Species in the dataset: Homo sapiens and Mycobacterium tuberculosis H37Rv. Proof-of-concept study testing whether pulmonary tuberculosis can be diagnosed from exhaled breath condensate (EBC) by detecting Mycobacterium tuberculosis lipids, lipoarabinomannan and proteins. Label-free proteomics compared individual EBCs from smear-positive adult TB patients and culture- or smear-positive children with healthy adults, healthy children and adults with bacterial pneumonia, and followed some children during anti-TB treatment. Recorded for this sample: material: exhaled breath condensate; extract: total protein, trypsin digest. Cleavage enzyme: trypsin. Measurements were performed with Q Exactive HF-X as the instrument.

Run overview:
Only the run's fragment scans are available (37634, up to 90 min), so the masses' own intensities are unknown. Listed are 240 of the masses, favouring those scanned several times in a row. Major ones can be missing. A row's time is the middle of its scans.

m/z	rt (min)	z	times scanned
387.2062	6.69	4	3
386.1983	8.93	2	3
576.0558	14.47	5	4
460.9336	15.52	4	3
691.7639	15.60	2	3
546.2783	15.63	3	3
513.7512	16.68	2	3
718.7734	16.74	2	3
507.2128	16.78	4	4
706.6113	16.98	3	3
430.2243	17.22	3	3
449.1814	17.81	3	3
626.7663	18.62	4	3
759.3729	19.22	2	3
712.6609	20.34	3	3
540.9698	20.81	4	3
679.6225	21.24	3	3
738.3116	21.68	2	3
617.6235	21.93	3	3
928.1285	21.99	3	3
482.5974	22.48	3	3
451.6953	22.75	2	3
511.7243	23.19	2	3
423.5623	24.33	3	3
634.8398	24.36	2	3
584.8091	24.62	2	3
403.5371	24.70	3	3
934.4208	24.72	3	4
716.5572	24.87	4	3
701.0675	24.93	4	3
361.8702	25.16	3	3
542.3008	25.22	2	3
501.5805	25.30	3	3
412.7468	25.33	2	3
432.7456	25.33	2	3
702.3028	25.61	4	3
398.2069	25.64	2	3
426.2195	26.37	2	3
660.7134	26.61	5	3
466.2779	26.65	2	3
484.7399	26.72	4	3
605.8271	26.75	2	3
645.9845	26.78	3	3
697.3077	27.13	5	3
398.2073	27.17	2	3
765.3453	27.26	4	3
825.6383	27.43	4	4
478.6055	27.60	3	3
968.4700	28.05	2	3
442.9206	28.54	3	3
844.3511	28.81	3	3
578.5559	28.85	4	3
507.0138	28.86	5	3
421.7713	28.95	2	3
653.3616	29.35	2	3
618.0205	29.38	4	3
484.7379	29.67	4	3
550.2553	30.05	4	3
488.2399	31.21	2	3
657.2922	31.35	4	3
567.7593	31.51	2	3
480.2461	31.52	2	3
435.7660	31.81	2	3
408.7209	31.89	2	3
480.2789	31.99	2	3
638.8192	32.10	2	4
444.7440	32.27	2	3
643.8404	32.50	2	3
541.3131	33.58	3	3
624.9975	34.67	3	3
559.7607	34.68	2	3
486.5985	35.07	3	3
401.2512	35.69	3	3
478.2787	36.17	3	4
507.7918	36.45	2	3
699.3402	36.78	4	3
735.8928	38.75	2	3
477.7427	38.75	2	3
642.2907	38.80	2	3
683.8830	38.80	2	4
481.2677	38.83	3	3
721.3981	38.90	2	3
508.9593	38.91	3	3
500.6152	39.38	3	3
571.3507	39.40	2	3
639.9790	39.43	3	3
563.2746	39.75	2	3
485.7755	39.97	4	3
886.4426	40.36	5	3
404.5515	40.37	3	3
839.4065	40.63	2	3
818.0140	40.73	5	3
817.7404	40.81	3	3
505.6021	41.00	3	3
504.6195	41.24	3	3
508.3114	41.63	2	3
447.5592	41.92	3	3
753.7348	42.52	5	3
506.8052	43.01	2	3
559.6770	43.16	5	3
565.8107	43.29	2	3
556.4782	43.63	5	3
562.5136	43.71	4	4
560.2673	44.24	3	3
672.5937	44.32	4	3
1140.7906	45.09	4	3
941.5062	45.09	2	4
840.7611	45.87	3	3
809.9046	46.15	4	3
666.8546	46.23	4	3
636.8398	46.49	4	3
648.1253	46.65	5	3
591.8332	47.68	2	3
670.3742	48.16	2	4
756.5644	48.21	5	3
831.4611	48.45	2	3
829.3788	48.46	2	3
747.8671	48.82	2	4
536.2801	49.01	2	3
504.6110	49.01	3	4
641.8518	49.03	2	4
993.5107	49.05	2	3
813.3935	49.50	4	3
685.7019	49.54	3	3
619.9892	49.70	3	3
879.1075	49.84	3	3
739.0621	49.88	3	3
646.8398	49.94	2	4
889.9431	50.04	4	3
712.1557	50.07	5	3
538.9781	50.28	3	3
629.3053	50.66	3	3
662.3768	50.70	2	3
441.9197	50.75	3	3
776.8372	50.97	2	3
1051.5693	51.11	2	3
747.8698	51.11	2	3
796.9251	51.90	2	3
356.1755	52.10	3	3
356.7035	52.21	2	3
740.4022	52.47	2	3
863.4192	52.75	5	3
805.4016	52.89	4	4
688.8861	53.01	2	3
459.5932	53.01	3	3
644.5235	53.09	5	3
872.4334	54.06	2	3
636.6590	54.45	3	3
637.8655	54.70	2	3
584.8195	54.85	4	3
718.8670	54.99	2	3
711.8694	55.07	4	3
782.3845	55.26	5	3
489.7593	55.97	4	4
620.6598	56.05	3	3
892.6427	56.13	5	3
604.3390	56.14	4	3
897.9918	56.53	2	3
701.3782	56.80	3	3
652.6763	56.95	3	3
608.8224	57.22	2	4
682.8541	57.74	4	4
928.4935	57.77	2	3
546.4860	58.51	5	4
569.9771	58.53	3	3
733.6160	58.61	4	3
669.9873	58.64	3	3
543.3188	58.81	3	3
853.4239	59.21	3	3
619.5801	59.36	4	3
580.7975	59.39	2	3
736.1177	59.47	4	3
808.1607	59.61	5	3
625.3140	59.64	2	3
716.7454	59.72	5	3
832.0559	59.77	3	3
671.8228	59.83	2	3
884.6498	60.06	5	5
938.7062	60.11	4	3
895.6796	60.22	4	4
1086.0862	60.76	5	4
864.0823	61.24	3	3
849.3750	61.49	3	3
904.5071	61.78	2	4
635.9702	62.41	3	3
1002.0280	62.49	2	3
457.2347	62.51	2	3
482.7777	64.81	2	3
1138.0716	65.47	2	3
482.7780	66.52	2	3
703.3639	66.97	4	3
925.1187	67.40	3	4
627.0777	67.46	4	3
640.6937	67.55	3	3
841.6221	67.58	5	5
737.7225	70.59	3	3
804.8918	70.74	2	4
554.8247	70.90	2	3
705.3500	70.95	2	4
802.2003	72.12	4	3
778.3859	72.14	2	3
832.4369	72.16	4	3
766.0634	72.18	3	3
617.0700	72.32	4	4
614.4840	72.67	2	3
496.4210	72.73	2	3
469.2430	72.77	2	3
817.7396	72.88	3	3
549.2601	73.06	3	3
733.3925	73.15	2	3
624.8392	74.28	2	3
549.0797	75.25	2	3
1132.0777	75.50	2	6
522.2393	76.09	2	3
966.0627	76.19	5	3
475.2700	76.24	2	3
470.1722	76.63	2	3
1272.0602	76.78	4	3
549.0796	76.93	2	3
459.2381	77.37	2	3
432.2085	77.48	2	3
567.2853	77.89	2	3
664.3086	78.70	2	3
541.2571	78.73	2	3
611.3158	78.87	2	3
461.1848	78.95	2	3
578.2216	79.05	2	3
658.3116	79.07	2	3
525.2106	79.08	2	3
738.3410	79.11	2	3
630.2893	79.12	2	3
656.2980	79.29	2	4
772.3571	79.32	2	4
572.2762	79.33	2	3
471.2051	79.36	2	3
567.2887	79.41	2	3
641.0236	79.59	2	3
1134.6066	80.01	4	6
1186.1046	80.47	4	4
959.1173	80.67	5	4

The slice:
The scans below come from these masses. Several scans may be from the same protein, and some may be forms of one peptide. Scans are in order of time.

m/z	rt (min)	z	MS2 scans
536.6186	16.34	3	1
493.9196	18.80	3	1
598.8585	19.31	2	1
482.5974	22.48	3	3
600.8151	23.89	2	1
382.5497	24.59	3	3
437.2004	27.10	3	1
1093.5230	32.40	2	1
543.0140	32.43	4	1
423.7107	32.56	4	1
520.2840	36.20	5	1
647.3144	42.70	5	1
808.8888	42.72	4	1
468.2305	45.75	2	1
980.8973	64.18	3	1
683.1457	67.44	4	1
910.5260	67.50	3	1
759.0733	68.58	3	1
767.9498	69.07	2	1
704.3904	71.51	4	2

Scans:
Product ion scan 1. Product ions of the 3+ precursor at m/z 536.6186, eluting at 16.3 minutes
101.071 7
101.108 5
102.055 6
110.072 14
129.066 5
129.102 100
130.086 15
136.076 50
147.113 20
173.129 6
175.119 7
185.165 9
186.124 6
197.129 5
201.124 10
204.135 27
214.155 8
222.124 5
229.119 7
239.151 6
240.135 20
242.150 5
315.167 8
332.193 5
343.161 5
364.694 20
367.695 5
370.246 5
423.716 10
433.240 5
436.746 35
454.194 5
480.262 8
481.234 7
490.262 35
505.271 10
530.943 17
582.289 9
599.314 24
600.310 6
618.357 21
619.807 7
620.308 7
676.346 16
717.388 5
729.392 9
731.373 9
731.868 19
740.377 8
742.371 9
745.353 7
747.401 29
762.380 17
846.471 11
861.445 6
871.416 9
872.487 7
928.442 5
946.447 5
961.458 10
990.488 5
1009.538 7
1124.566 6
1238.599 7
Annotated peaks: y1 = 147.113, y2 = 204.135, y3 = 332.193, y4 = 433.240, y5 = 490.262, y6 = 618.357, y7 = 747.401, y8 = 846.471, y9 = 1009.538, y9^2 = 505.271, y10 = 1124.566, y11 = 1238.599, y11^2 = 619.807, y12^2 = 676.346, y13^2 = 740.377, b3 = 370.246, b5 = 599.314, b6 = 762.380, b7 = 861.445, b8 = 990.488, b13^2 = 731.373, y1-H2O = 129.102, y1-NH3 = 130.086, y2-H2O = 186.124, y3-NH3 = 315.167, y7-H2O = 729.392, y13-NH3^2 = 731.868, b2-H2O = 239.151, b2-NH3 = 240.135, b5-NH3 = 582.289, b6-NH3 = 745.353, a1 = 101.108, precursor-NH3^3 = 530.943, internal-VE-CO = 201.124, internal-QI-CO = 214.155, internal-VE = 229.119, internal-QI = 242.150, internal-IND = 343.161, imm(Q) = 101.071, imm(E) = 102.055, imm(Y) = 136.076, y11^2 M+1 = 620.308
Rank 1: KQINDYVEKGTQGK, high
From: Alpha-1-antitrypsin (SERPINA1, P01009)

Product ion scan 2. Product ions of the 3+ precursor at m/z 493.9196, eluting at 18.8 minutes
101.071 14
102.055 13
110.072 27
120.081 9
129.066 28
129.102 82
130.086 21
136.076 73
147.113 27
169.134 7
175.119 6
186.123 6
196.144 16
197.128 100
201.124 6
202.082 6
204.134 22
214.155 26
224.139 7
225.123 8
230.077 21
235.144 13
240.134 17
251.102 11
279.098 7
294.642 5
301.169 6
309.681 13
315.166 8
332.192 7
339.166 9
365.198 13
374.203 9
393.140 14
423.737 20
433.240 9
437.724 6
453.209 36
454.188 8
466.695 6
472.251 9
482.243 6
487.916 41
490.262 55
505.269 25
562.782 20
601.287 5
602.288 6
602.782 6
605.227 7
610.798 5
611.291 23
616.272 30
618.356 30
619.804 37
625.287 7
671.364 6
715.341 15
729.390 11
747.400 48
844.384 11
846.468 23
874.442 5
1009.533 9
Compared with scan 1, the neutral mass is about 128.10 Da lighter. Shared peaks include that scan's y4, y5, y6, y7, y8, y9, y9^2 and y11^2.
Annotated peaks: y1 = 147.113, y2 = 204.134, y3 = 332.192, y4 = 433.240, y5 = 490.262, y6 = 618.356, y6^2 = 309.681, y7 = 747.400, y7^2 = 374.203, y8 = 846.468, y8^2 = 423.737, y9 = 1009.533, y9^2 = 505.269, y10^2 = 562.782, y11^2 = 619.804, y1-H2O = 129.102, y1-NH3 = 130.086, y2-H2O = 186.123, y3-NH3 = 315.166, y5-H2O = 472.251, y6-NH3^2 = 301.169, y7-H2O = 729.390, y7-H2O^2 = 365.198, y11-H2O^2 = 610.798, y11-NH3^2 = 611.291, b2-H2O = 224.139, b2-NH3 = 225.123, b3-NH3 = 339.166, b4-H2O = 453.209, b4-NH3 = 454.188, b5-H2O = 616.272, b6-H2O = 715.341, b7-H2O = 844.384, a1 = 101.071, a2 = 214.155, precursor-H2O^3 = 487.916, internal-ND-CO = 202.082, internal-ND = 230.077, internal-DY-CO = 251.102, internal-DY = 279.098, internal-NDY = 393.140, imm(E) = 102.055, imm(Y) = 136.076
Rank 1: QINDYVEKGTQGK, high
From: Alpha-1-antitrypsin (SERPINA1, P01009)

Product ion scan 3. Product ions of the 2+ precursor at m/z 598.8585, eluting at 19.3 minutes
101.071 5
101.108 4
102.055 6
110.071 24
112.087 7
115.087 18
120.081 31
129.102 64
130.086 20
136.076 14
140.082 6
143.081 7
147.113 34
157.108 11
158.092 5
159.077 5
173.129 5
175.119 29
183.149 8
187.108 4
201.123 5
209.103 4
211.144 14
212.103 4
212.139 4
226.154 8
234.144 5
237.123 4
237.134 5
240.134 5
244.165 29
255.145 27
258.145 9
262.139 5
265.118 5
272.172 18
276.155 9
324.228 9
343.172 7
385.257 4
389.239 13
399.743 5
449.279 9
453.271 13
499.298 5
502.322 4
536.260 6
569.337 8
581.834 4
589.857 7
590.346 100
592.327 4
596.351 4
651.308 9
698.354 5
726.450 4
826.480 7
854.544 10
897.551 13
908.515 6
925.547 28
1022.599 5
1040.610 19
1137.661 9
Annotated peaks: y1 = 175.119, y2 = 272.172, y6 = 726.450, y7 = 854.544, y9 = 1040.610, b3 = 343.172, b7 = 826.480, b8 = 925.547, b9 = 1022.599, y1-H2O = 157.108, y1-NH3 = 158.092, y2-NH3 = 255.145, b8-NH3 = 908.515, a8 = 897.551, precursor-H2O^2 = 589.857, precursor-NH3^2 = 590.346, imm(K) = 101.108, imm(E) = 102.055, imm(R-NH3) = 112.087
Rank 1: RGEKELLVPR, high
From: Alpha-1B-glycoprotein (A1BG, P04217)

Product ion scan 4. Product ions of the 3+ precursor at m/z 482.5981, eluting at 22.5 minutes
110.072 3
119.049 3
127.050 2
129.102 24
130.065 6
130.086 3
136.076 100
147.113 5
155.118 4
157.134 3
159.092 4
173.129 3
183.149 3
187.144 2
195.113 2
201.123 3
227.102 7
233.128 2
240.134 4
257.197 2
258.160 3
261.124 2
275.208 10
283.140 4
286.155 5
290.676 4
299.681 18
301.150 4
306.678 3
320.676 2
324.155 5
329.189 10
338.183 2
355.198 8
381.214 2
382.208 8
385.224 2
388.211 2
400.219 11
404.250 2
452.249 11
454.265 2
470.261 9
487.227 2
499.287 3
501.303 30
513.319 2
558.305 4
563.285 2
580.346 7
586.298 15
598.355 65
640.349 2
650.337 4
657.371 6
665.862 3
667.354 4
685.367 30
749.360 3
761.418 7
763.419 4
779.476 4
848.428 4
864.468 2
Annotated peaks: y1 = 147.113, y2 = 275.208, y3 = 404.250, y4 = 501.303, y5 = 598.355, y5^2 = 299.681, y6 = 761.418, y6^2 = 381.214, b3 = 301.150, b4 = 400.219, b5 = 586.298, b6 = 685.367, b7 = 848.428, b11^2 = 650.337, y1-H2O = 129.102, y1-NH3 = 130.086, y2-H2O = 257.197, y5-H2O = 580.346, y5-H2O^2 = 290.676, b3-H2O = 283.140, b4-H2O = 382.208, b6-H2O = 667.354, a5 = 558.305, a6 = 657.371, internal-PP = 195.113, internal-PE = 227.102, internal-YP-CO = 233.128, internal-VW-CO = 258.160, internal-YP = 261.124, internal-VW = 286.155, internal-PPE = 324.155, internal-PEK = 355.198, internal-VWV = 385.224, internal-PPEK = 452.249, internal-KVWV = 513.319, imm(Y) = 136.076, imm(W) = 159.092
Rank 1: GDKVWVYPPEKK, high
From: Hemopexin (HPX, P02790)

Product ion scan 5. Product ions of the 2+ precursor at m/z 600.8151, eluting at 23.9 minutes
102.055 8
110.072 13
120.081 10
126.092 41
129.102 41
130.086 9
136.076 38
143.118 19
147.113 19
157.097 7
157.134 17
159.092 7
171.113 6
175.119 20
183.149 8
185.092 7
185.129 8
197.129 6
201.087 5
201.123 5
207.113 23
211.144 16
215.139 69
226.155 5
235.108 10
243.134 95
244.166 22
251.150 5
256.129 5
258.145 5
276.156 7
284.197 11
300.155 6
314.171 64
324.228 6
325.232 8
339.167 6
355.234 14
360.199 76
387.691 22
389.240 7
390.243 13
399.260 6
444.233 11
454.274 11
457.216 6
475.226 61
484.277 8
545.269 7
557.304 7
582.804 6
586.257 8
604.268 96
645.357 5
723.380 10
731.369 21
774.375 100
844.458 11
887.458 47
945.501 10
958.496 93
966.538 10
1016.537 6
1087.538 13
Annotated peaks: y1 = 175.119, y5 = 545.269, y7 = 731.369, y8 = 844.458, y9 = 945.501, y10 = 1016.537, b2 = 185.092, b3 = 256.129, b4-H2O = 339.167, a2 = 157.097, imm(E) = 102.055
Rank 1: SPATLSVSPGER, fairly high
From: Immunoglobulin kappa variable 3-15 (IGKV3-15, P01624) (or a close relative)

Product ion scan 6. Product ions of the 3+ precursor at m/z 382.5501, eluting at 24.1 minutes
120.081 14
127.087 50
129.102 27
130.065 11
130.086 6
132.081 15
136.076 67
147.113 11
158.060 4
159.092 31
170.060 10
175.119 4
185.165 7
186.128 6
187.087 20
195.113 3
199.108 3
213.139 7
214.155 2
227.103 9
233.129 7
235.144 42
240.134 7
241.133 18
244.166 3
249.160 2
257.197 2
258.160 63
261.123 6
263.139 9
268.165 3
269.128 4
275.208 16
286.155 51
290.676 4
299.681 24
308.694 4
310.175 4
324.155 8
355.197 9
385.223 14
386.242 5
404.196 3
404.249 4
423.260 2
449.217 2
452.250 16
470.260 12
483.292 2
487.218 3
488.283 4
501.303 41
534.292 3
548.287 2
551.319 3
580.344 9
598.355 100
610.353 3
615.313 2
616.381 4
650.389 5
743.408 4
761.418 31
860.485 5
Relative to scan 4, this peptide measures about 300.14 Da lighter. Recurring here: scan 4's y1, y2, y3, y4, y5, y5^2 and y6. Shifted by that mass: scan 4's b5 to 286.155 (b2 here), b6 to 385.223 (b3 here), b7 to 548.287 (b4 here).
Annotated peaks: y1 = 147.113, y2 = 275.208, y3 = 404.249, y4 = 501.303, y5 = 598.355, y5^2 = 299.681, y6 = 761.418, y7 = 860.485, b2 = 286.155, b3 = 385.223, b4 = 548.287, y1-H2O = 129.102, y1-NH3 = 130.086, y2-H2O = 257.197, y3-H2O = 386.242, y4-H2O = 483.292, y5-H2O = 580.344, y5-H2O^2 = 290.676, y6-H2O = 743.408, a2 = 258.160, internal-PP = 195.113, internal-PE-CO = 199.108, internal-PE = 227.103, internal-YP-CO = 233.129, internal-VY-CO = 235.144, internal-YP = 261.123, internal-VY = 263.139, internal-PPE = 324.155, internal-PEK = 355.197, internal-WVY = 449.217, internal-PPEK = 452.250, internal-YPPE = 487.218, imm(Y) = 136.076, imm(W) = 159.092
Rank 1: VWVYPPEKK, high
From: Hemopexin (HPX, P02790)

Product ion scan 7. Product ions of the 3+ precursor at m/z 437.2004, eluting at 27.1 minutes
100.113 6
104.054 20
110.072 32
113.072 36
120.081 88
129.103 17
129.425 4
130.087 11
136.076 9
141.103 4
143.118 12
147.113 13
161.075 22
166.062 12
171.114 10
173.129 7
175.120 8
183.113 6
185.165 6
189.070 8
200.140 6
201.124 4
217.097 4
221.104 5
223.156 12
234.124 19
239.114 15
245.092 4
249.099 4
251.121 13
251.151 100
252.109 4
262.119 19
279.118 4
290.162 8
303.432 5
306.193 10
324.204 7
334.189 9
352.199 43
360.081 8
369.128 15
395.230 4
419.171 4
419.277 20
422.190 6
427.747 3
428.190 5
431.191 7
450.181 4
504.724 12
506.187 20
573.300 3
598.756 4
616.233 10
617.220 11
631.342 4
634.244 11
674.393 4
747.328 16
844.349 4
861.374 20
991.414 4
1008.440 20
Annotated peaks: y1 = 147.113, y2 = 369.128, y3 = 506.187, y4 = 634.244, y5 = 747.328, y6 = 861.374, y6^2 = 431.191, y7 = 1008.440, y7^2 = 504.724, y9^2 = 598.756, b2 = 171.114, y1-H2O = 129.103, y1-NH3 = 130.087, y4-H2O = 616.233, y4-NH3 = 617.220, y6-NH3 = 844.349, y7-NH3 = 991.414, a2 = 143.118, internal-GMFN = 450.181, imm(M) = 104.054, imm(H) = 110.072, imm(F) = 120.081
Rank 1: LGMFNIQHC(cys)K, fairly high
From: Alpha-1-antitrypsin (SERPINA1, P01009)

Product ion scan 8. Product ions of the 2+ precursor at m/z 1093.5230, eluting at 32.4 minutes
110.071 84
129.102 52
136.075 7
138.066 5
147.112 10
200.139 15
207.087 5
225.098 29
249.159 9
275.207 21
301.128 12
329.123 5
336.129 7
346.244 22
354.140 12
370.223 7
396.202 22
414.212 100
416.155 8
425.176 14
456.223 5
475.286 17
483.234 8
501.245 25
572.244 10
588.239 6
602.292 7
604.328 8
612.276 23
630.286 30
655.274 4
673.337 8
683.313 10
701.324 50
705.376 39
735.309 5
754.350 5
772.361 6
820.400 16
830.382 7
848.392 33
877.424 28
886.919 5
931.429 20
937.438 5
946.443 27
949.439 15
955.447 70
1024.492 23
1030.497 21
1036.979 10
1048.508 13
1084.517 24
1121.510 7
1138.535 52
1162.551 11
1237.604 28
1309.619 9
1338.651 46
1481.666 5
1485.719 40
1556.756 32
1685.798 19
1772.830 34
Annotated peaks: y1 = 147.112, y2 = 275.207, y3 = 346.244, y4 = 475.286, y5 = 604.328, y6 = 705.376, y7 = 820.400, y8 = 877.424, y9 = 1024.492, y10 = 1138.535, y11 = 1237.604, y12 = 1338.651, y13 = 1485.719, y14 = 1556.756, y15 = 1685.798, y16 = 1772.830, y16^2 = 886.919, y17^2 = 955.447, y18^2 = 1036.979, b3 = 414.212, b4 = 501.245, b5 = 630.286, b6 = 701.324, b7 = 848.392, b8 = 949.439, b9 = 1048.508, b10 = 1162.551, b11 = 1309.619, b13 = 1481.666, y1-H2O = 129.102, y10-NH3 = 1121.510, y17-H2O^2 = 946.443, b3-H2O = 396.202, b4-H2O = 483.234, b5-H2O = 612.276, b6-H2O = 683.313, b7-H2O = 830.382, b8-H2O = 931.429, b9-H2O = 1030.497, a2 = 249.159, a5 = 602.292, precursor-H2O^2 = 1084.517, internal-AK = 200.139, internal-HS-H2O = 207.087, internal-HS = 225.098, internal-YH = 301.128, internal-HSE-H2O = 336.129, internal-HSE = 354.140, internal-HSEA = 425.176, imm(H) = 110.071, imm(Y) = 136.075
Rank 1: LYHSEAFTVNFGDTEEAKK, high
From: Alpha-1-antitrypsin (SERPINA1, P01009)

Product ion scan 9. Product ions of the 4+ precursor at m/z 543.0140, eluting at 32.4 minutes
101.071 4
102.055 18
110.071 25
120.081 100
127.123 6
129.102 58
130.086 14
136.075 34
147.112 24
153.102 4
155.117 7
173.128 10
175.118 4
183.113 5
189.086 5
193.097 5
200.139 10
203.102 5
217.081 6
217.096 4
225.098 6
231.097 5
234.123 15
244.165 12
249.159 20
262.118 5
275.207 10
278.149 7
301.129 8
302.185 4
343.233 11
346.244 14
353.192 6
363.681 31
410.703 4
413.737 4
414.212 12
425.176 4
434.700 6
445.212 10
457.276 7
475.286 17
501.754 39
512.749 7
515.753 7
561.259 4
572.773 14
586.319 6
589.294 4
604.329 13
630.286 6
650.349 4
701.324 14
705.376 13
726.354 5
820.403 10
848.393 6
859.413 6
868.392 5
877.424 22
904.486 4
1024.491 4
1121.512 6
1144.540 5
Annotated peaks: y1 = 147.112, y2 = 275.207, y3 = 346.244, y4 = 475.286, y5 = 604.329, y6 = 705.376, y6^2 = 353.192, y7 = 820.403, y7^2 = 410.703, y8 = 877.424, y9 = 1024.491, y9^2 = 512.749, y10 = 1121.512, y10^2 = 561.259, b3 = 414.212, b5 = 630.286, b6 = 701.324, b7 = 848.393, y1-H2O = 129.102, y1-NH3 = 130.086, y4-H2O = 457.276, y5-H2O = 586.319, y8-H2O = 859.413, b9-H2O^2 = 515.753, a2 = 249.159, internal-SE-CO = 189.086, internal-AK = 200.139, internal-TE-CO = 203.102, internal-SE = 217.081, internal-HS = 225.098, internal-TE = 231.097, internal-YH = 301.129, internal-HSEA = 425.176, imm(E) = 102.055, imm(H) = 110.071, imm(F) = 120.081, imm(Y) = 136.075
Rank 1: LYHSEAFTVN(-nh3)FGDTEEAKK, low
From: Alpha-1-antitrypsin (SERPINA1, P01009), if the peptide is right

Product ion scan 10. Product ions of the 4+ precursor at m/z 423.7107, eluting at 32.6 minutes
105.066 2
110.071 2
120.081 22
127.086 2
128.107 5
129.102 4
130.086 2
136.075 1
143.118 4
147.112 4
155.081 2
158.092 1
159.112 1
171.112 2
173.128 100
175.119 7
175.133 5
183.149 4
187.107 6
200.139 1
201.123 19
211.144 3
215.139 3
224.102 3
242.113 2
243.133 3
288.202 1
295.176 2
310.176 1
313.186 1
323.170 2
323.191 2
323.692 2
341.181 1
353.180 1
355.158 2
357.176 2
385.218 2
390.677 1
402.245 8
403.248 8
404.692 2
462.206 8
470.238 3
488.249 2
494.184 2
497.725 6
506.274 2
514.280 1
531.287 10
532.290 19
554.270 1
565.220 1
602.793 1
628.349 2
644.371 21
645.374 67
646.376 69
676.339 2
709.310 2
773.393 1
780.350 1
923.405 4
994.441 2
Annotated peaks: y8 = 923.405, y8^2 = 462.206, y9 = 994.441, y9^2 = 497.725, y10^2 = 554.270, y11^2 = 602.793, y12^2 = 676.339, b2 = 155.081, b3 = 242.113, b4 = 341.181, b5 = 488.249, b3-H2O = 224.102, b4-H2O = 323.170, b5-H2O = 470.238, a2 = 127.086, imm(F) = 120.081
Rank 1: GPSVFPLAPC(cam)SRSTSE, low
From: Immunoglobulin heavy constant gamma 2 (IGHG2, P01859) (or a close relative), if the peptide is right

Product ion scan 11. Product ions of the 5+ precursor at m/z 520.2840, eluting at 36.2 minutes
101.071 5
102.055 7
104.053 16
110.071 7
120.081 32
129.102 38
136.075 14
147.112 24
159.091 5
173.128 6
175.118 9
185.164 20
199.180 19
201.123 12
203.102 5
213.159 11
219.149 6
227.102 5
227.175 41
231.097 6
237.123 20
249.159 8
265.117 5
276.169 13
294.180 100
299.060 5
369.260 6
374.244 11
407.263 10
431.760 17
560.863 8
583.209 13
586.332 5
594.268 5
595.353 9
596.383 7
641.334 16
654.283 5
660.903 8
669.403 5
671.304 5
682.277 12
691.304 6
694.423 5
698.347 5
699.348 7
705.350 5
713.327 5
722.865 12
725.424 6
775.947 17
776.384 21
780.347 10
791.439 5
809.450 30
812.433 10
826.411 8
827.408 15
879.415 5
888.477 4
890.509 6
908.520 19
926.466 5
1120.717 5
Annotated peaks: y1 = 147.112, y6 = 669.403, y10 = 1120.717, y10^2 = 560.863, y10^3 = 374.244, y11^2 = 596.383, y12^2 = 660.903, y13^2 = 725.424, y14^2 = 775.947, b7 = 691.304, y1-H2O = 129.102, a2 = 219.149, imm(E) = 102.055, imm(H) = 110.071, imm(F) = 120.081
Rank 1: VFSNGADLSGVTEEAPLKLSKAVHK, fairly high
From: Alpha-1-antitrypsin (SERPINA1, P01009)
Probable co-eluting peptide: HGTDDGVVWM(ox)NWK [z=3] - b6 = 583.209, y4 = 594.268, b7 = 682.277, y5 = 780.347, y6 = 879.415

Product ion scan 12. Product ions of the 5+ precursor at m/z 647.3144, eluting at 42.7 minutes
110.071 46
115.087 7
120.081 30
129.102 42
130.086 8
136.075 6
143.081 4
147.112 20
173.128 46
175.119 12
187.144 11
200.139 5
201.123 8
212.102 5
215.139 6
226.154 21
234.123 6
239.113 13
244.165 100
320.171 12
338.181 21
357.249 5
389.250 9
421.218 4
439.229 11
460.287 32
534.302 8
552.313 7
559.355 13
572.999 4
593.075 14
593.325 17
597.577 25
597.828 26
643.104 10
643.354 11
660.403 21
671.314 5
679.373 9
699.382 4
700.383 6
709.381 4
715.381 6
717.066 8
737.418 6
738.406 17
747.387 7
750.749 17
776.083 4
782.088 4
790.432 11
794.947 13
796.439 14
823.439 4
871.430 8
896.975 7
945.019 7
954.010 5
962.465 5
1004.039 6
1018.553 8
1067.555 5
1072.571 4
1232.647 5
Annotated peaks: y1 = 147.112, y16^2 = 962.465, y1-H2O = 129.102, y1-NH3 = 130.086, imm(H) = 110.071, imm(F) = 120.081, imm(Y) = 136.075
Rank 1: LYHSEAFTVNFGDTEEAK(cam)KQINDYVEK, very low or LYHSEAFTVNFGDTEEAKK(cam)QINDYVEK, very low
Same sequence; the site is what is uncertain.
From: Alpha-1-antitrypsin (SERPINA1, P01009), if the peptide is right

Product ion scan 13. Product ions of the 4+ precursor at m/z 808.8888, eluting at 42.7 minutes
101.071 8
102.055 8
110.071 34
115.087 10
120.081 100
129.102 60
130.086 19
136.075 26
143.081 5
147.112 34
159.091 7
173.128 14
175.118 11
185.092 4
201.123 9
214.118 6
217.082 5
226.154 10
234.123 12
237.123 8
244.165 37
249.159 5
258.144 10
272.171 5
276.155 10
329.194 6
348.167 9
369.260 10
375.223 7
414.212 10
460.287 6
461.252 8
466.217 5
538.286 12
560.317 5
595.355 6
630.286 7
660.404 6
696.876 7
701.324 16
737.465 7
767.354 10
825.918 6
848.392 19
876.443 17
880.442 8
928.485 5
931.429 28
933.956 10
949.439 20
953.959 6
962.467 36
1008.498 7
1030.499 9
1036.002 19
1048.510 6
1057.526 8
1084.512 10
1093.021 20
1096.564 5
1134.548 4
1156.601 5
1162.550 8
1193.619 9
Against scan 8, the neutral mass is about 1046.49 Da heavier. Recurring here: that scan's b3, b5, b6, b7, b8, b9, b10 and y1.
Annotated peaks: y1 = 147.112, y2 = 276.155, y3 = 375.223, y4 = 538.286, y6 = 767.354, y7 = 880.442, y8 = 1008.498, y9 = 1193.619, y11^2 = 696.876, y13^2 = 825.918, y14^2 = 876.443, y15^2 = 933.956, y16^2 = 962.467, y17^2 = 1036.002, y18^2 = 1093.021, b3 = 414.212, b5 = 630.286, b6 = 701.324, b7 = 848.392, b8 = 949.439, b9 = 1048.510, b10 = 1162.550, y1-H2O = 129.102, y1-NH3 = 130.086, y2-H2O = 258.144, y16-NH3^2 = 953.959, y18-NH3^2 = 1084.512, b8-H2O = 931.429, b8-H2O^2 = 466.217, b9-H2O = 1030.499, a2 = 249.159, a10 = 1134.548, internal-TV-CO = 173.128, internal-TV = 201.123, internal-VN = 214.118, internal-SE = 217.082, imm(Q) = 101.071, imm(E) = 102.055, imm(H) = 110.071, imm(F) = 120.081, imm(Y) = 136.075
Rank 1: LYHSEAFTVNFGDTEEAKK(cam)QINDYVEK, fairly high or LYHSEAFTVNFGDTEEAK(cam)KQINDYVEK, very low
Same sequence; the site is what is uncertain.
From: Alpha-1-antitrypsin (SERPINA1, P01009)

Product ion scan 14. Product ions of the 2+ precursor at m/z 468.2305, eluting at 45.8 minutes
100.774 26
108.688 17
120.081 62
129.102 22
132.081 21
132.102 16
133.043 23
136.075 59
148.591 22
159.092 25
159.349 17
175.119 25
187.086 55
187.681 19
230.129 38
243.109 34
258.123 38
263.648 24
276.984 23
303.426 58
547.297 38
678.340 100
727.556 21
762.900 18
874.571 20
Annotated peaks: no assignments
Rank 1: no peptide assigned

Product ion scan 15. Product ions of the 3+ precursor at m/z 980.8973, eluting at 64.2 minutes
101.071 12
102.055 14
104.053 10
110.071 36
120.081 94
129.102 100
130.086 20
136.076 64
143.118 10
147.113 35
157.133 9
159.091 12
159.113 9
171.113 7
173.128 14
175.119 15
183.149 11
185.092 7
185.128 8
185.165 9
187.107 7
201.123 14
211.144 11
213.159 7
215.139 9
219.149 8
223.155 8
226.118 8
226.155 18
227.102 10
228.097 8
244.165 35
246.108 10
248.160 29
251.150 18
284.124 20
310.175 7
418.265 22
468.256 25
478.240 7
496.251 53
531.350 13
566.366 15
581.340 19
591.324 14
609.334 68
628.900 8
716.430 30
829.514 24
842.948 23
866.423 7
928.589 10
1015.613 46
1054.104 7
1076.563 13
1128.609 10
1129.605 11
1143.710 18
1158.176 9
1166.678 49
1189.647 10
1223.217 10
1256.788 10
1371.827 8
Annotated peaks: y1 = 147.113, y2 = 248.160, y4 = 418.265, y5 = 531.350, y7 = 716.430, y8 = 829.514, y9 = 928.589, y10 = 1015.613, y11 = 1143.710, y12 = 1256.788, y12^2 = 628.900, y13 = 1371.827, y20^2 = 1054.104, y22^2 = 1166.678, y23^2 = 1223.217, b3 = 246.108, b5 = 496.251, b6 = 609.334, b16^2 = 842.948, y1-H2O = 129.102, y1-NH3 = 130.086, y4-NH3^2 = 201.123, b3-H2O = 228.097, b5-H2O = 478.240, b6-H2O = 591.324, a5 = 468.256, a6 = 581.340, internal-LG-CO = 143.118, internal-SV-CO = 159.113, internal-LG = 171.113, internal-LP-CO = 183.149, internal-VL-CO = 185.165, internal-SV = 187.107, internal-LP = 211.144, internal-VL = 213.159, internal-IT = 215.139, internal-LH-CO = 223.155, internal-PK = 226.155, internal-LH = 251.150, imm(Q) = 101.071, imm(H) = 110.071, imm(Y) = 136.076
Rank 1: SASLHLPKLSITGTYDLKSVLGQLGITK, high
From: Alpha-1-antitrypsin (SERPINA1, P01009)

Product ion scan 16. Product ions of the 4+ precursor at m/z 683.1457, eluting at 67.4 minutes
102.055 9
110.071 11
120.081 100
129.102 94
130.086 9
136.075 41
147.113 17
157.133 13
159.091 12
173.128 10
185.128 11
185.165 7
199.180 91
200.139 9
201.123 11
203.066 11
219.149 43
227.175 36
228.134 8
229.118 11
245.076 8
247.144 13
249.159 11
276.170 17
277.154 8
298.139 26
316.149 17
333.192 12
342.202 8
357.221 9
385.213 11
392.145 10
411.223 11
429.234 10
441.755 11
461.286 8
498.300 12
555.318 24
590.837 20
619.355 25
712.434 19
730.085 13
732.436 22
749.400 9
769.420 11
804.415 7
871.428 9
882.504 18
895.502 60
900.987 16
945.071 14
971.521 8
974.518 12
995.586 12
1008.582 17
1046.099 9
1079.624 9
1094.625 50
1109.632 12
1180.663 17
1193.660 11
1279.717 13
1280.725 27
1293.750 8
Annotated peaks: y1 = 147.113, y2 = 333.192, y3 = 461.286, y5 = 619.355, y6 = 732.436, y7 = 895.502, y8 = 1008.582, y9 = 1079.624, y10 = 1193.660, y16^2 = 945.071, y18^2 = 1046.099, y19^2 = 1094.625, y19^3 = 730.085, b2 = 227.175, b3 = 342.202, b4 = 429.234, y1-H2O = 129.102, y1-NH3 = 130.086, b4-H2O = 411.223, a2 = 199.180, internal-LDS-H2O = 298.139, internal-LDS = 316.149, imm(Y) = 136.075, imm(W) = 159.091
Rank 1: LLDSLPSDTRLVLLNAIYLSAKWK, high
From: Plasma protease C1 inhibitor (SERPING1, P05155)

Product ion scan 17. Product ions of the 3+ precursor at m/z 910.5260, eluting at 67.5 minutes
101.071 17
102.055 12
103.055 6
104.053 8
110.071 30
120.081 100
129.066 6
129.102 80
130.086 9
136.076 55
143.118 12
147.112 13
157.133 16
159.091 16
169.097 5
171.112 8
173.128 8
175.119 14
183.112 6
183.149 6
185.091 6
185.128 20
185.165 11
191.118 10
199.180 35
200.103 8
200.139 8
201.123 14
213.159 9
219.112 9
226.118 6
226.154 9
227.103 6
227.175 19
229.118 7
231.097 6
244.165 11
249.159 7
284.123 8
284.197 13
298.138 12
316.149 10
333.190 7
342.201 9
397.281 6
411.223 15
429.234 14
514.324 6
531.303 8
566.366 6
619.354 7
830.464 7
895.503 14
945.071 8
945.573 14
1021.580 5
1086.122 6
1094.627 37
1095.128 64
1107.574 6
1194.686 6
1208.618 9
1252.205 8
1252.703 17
The same neutral mass as scan 16, at another charge and at about the same time. Shared peaks include that scan's b3, b4, y1, y2, y5, y7, y16^2 and y19^2.
Annotated peaks: y1 = 147.112, y2 = 333.190, y5 = 619.354, y7 = 895.503, y16^2 = 945.071, y19^2 = 1094.627, y21^2 = 1194.686, y22^2 = 1252.205, b2 = 227.175, b3 = 342.201, b4 = 429.234, y1-H2O = 129.102, y1-NH3 = 130.086, y19-NH3^2 = 1086.122, b4-H2O = 411.223, a2 = 199.180, internal-LDS-H2O = 298.138, internal-LDS = 316.149, imm(Y) = 136.076, imm(W) = 159.091, y16^2 M+1 = 945.573, y19^2 M+1 = 1095.128, y22^2 M+1 = 1252.703
Rank 1: LLDSLPSDTRLVLLNAIYLSAKWK, fairly high
From: Plasma protease C1 inhibitor (SERPING1, P05155)

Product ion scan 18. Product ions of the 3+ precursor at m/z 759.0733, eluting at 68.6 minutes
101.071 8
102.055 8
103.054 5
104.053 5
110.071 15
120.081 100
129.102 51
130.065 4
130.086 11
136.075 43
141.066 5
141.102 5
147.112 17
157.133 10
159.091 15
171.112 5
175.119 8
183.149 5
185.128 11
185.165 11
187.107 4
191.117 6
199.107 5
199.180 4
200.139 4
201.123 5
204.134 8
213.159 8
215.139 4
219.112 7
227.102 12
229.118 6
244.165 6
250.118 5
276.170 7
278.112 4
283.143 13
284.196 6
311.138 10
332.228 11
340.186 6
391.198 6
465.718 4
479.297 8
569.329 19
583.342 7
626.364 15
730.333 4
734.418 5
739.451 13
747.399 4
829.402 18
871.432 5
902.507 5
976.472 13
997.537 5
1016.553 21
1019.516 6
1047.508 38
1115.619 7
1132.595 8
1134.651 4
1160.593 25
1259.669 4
Annotated peaks: y1 = 147.112, y2 = 204.134, y3 = 332.228, y4 = 479.297, y5 = 626.364, y6 = 739.451, y7 = 902.507, y8 = 1016.553, y9 = 1115.619, b6 = 730.333, b7 = 829.402, b8 = 976.472, b9 = 1047.508, b10 = 1160.593, b11 = 1259.669, y1-H2O = 129.102, y1-NH3 = 130.086, y2-NH3 = 187.107, a1 = 102.055, a2 = 215.139, a9 = 1019.516, a10 = 1132.595, internal-AL-CO = 157.133, internal-AL = 185.128, internal-LV-CO = 185.165, internal-FA-CO = 191.117, internal-TV = 201.123, internal-LV = 213.159, internal-FA = 219.112, internal-LD = 229.118, internal-NY-CO = 250.118, internal-FK = 276.170, internal-NY = 278.112, internal-ALV = 284.196, internal-NYI = 391.198, imm(F) = 120.081, imm(Y) = 136.075
Rank 1: ELDRDTVFALVNYIFFKGK, high
From: Alpha-1-antitrypsin (SERPINA1, P01009)

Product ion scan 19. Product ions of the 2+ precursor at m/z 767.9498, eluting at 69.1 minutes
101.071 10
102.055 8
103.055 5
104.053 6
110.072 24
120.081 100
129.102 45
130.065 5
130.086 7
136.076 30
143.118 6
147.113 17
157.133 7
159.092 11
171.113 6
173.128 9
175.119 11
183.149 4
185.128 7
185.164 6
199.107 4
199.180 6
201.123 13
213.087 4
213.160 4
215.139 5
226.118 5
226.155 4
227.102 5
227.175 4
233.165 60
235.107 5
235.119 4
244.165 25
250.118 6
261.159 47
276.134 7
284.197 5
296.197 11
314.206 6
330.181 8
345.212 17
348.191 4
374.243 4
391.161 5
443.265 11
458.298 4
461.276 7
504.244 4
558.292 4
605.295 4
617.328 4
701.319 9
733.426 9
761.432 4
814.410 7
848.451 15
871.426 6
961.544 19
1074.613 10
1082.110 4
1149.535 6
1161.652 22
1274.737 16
Annotated peaks: y1 = 147.113, y2 = 244.165, y3 = 345.212, y4 = 458.298, y6 = 733.426, y7 = 848.451, y8 = 961.544, y9 = 1074.613, y10 = 1161.652, y11 = 1274.737, b2 = 261.159, b3 = 374.243, b4 = 461.276, y1-H2O = 129.102, y1-NH3 = 130.086, y2-H2O = 226.155, b4-H2O = 443.265, a2 = 233.165, internal-TP-CO = 171.113, internal-LS-CO = 173.128, internal-TP = 199.107, internal-LL-CO = 199.180, internal-LS = 201.123, internal-IT = 215.139, internal-LL = 227.175, internal-FQ = 276.134, internal-LSL-H2O = 296.197, internal-LSL = 314.206, internal-FLS-H2O = 330.181, internal-FLS = 348.191, internal-DFQ = 391.161, internal-LDFQ = 504.244, imm(Q) = 101.071, imm(F) = 120.081
Rank 1: LFLSLLDFQITPK, high
From: Cholesteryl ester transfer protein (CETP, P11597)

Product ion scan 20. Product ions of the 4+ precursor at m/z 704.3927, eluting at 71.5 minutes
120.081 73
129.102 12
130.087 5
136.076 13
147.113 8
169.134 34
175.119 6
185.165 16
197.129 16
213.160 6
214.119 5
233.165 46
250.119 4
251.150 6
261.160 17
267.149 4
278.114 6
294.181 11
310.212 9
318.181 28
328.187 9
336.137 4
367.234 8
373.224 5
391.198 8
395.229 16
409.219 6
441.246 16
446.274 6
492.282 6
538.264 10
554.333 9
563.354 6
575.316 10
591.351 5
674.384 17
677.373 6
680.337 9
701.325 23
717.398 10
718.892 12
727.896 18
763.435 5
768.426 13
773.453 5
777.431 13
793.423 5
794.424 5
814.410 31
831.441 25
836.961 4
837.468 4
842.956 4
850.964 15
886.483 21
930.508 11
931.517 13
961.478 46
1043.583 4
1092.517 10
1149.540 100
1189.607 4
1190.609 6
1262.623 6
Annotated peaks: y1 = 147.113, y2 = 294.181, y3 = 441.246, y4 = 554.333, y5 = 717.398, y6 = 831.441, y7 = 930.508, y8 = 1043.583, b2 = 213.160, b3 = 328.187, b11^2 = 677.373, b12^2 = 727.896, b13^2 = 777.431, b14^2 = 850.964, b15^2 = 886.483, y1-H2O = 129.102, y1-NH3 = 130.087, y6-NH3 = 814.410, b7-NH3 = 837.468, b12-H2O^2 = 718.892, b13-H2O^2 = 768.426, a2 = 185.165, internal-VFA = 318.181, internal-NYI = 391.198, internal-NYIF = 538.264, imm(F) = 120.081, imm(Y) = 136.076, y7 M+1 = 931.517
Rank 1: IVDLVK(cam)ELDRDTVFALVNYIFFK, low or IVDLVKELDRD(cam)TVFALVNYIFFK, very low
Same sequence; the site is what is uncertain.
From: Alpha-1-antitrypsin (SERPINA1, P01009), if the peptide is right

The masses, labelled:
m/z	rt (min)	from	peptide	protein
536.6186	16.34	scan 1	KQINDYVEKGTQGK	SERPINA1
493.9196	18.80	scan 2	QINDYVEKGTQGK	SERPINA1
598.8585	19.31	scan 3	RGEKELLVPR	A1BG
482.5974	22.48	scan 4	GDKVWVYPPEKK	HPX
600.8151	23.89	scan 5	SPATLSVSPGER	IGKV3-15 (or a close relative)
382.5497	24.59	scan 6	VWVYPPEKK	HPX
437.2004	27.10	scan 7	LGMFNIQHC(cys)K	SERPINA1
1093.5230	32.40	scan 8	LYHSEAFTVNFGDTEEAKK	SERPINA1
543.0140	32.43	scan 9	LYHSEAFTVN(-nh3)FGDTEEAKK (only a guess)	SERPINA1, if the peptide is right
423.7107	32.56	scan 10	GPSVFPLAPC(cam)SRSTSE (uncertain)	IGHG2 (or a close relative), if the peptide is right
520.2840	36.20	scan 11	VFSNGADLSGVTEEAPLKLSKAVHK	SERPINA1
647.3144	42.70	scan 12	LYHSEAFTVNFGDTEEAK(cam)KQINDYVEK (only a guess)	SERPINA1, if the peptide is right
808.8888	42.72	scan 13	LYHSEAFTVNFGDTEEAKK(cam)QINDYVEK (site uncertain)	SERPINA1
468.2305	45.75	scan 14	unlabelled	-
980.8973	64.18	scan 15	SASLHLPKLSITGTYDLKSVLGQLGITK	SERPINA1
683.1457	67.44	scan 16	LLDSLPSDTRLVLLNAIYLSAKWK	SERPING1
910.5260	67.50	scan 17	LLDSLPSDTRLVLLNAIYLSAKWK	SERPING1
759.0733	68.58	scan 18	ELDRDTVFALVNYIFFKGK	SERPINA1
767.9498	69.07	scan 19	LFLSLLDFQITPK	CETP
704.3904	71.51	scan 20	IVDLVK(cam)ELDRDTVFALVNYIFFK (uncertain)	SERPINA1, if the peptide is right

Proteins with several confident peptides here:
- Scans 1, 2, 7, 8, 11, 13, 15 and 18: 8 peptides of Alpha-1-antitrypsin (SERPINA1, P01009). These scans cover residues 161-192, 199-217, 248-257 and 307-359 of its 418 residues. Scans 9, 12 and 20 may belong here too.
- Scans 4 and 6: 2 peptides of Hemopexin (HPX, P02790). These scans cover residues 113-124 of its 462 residues.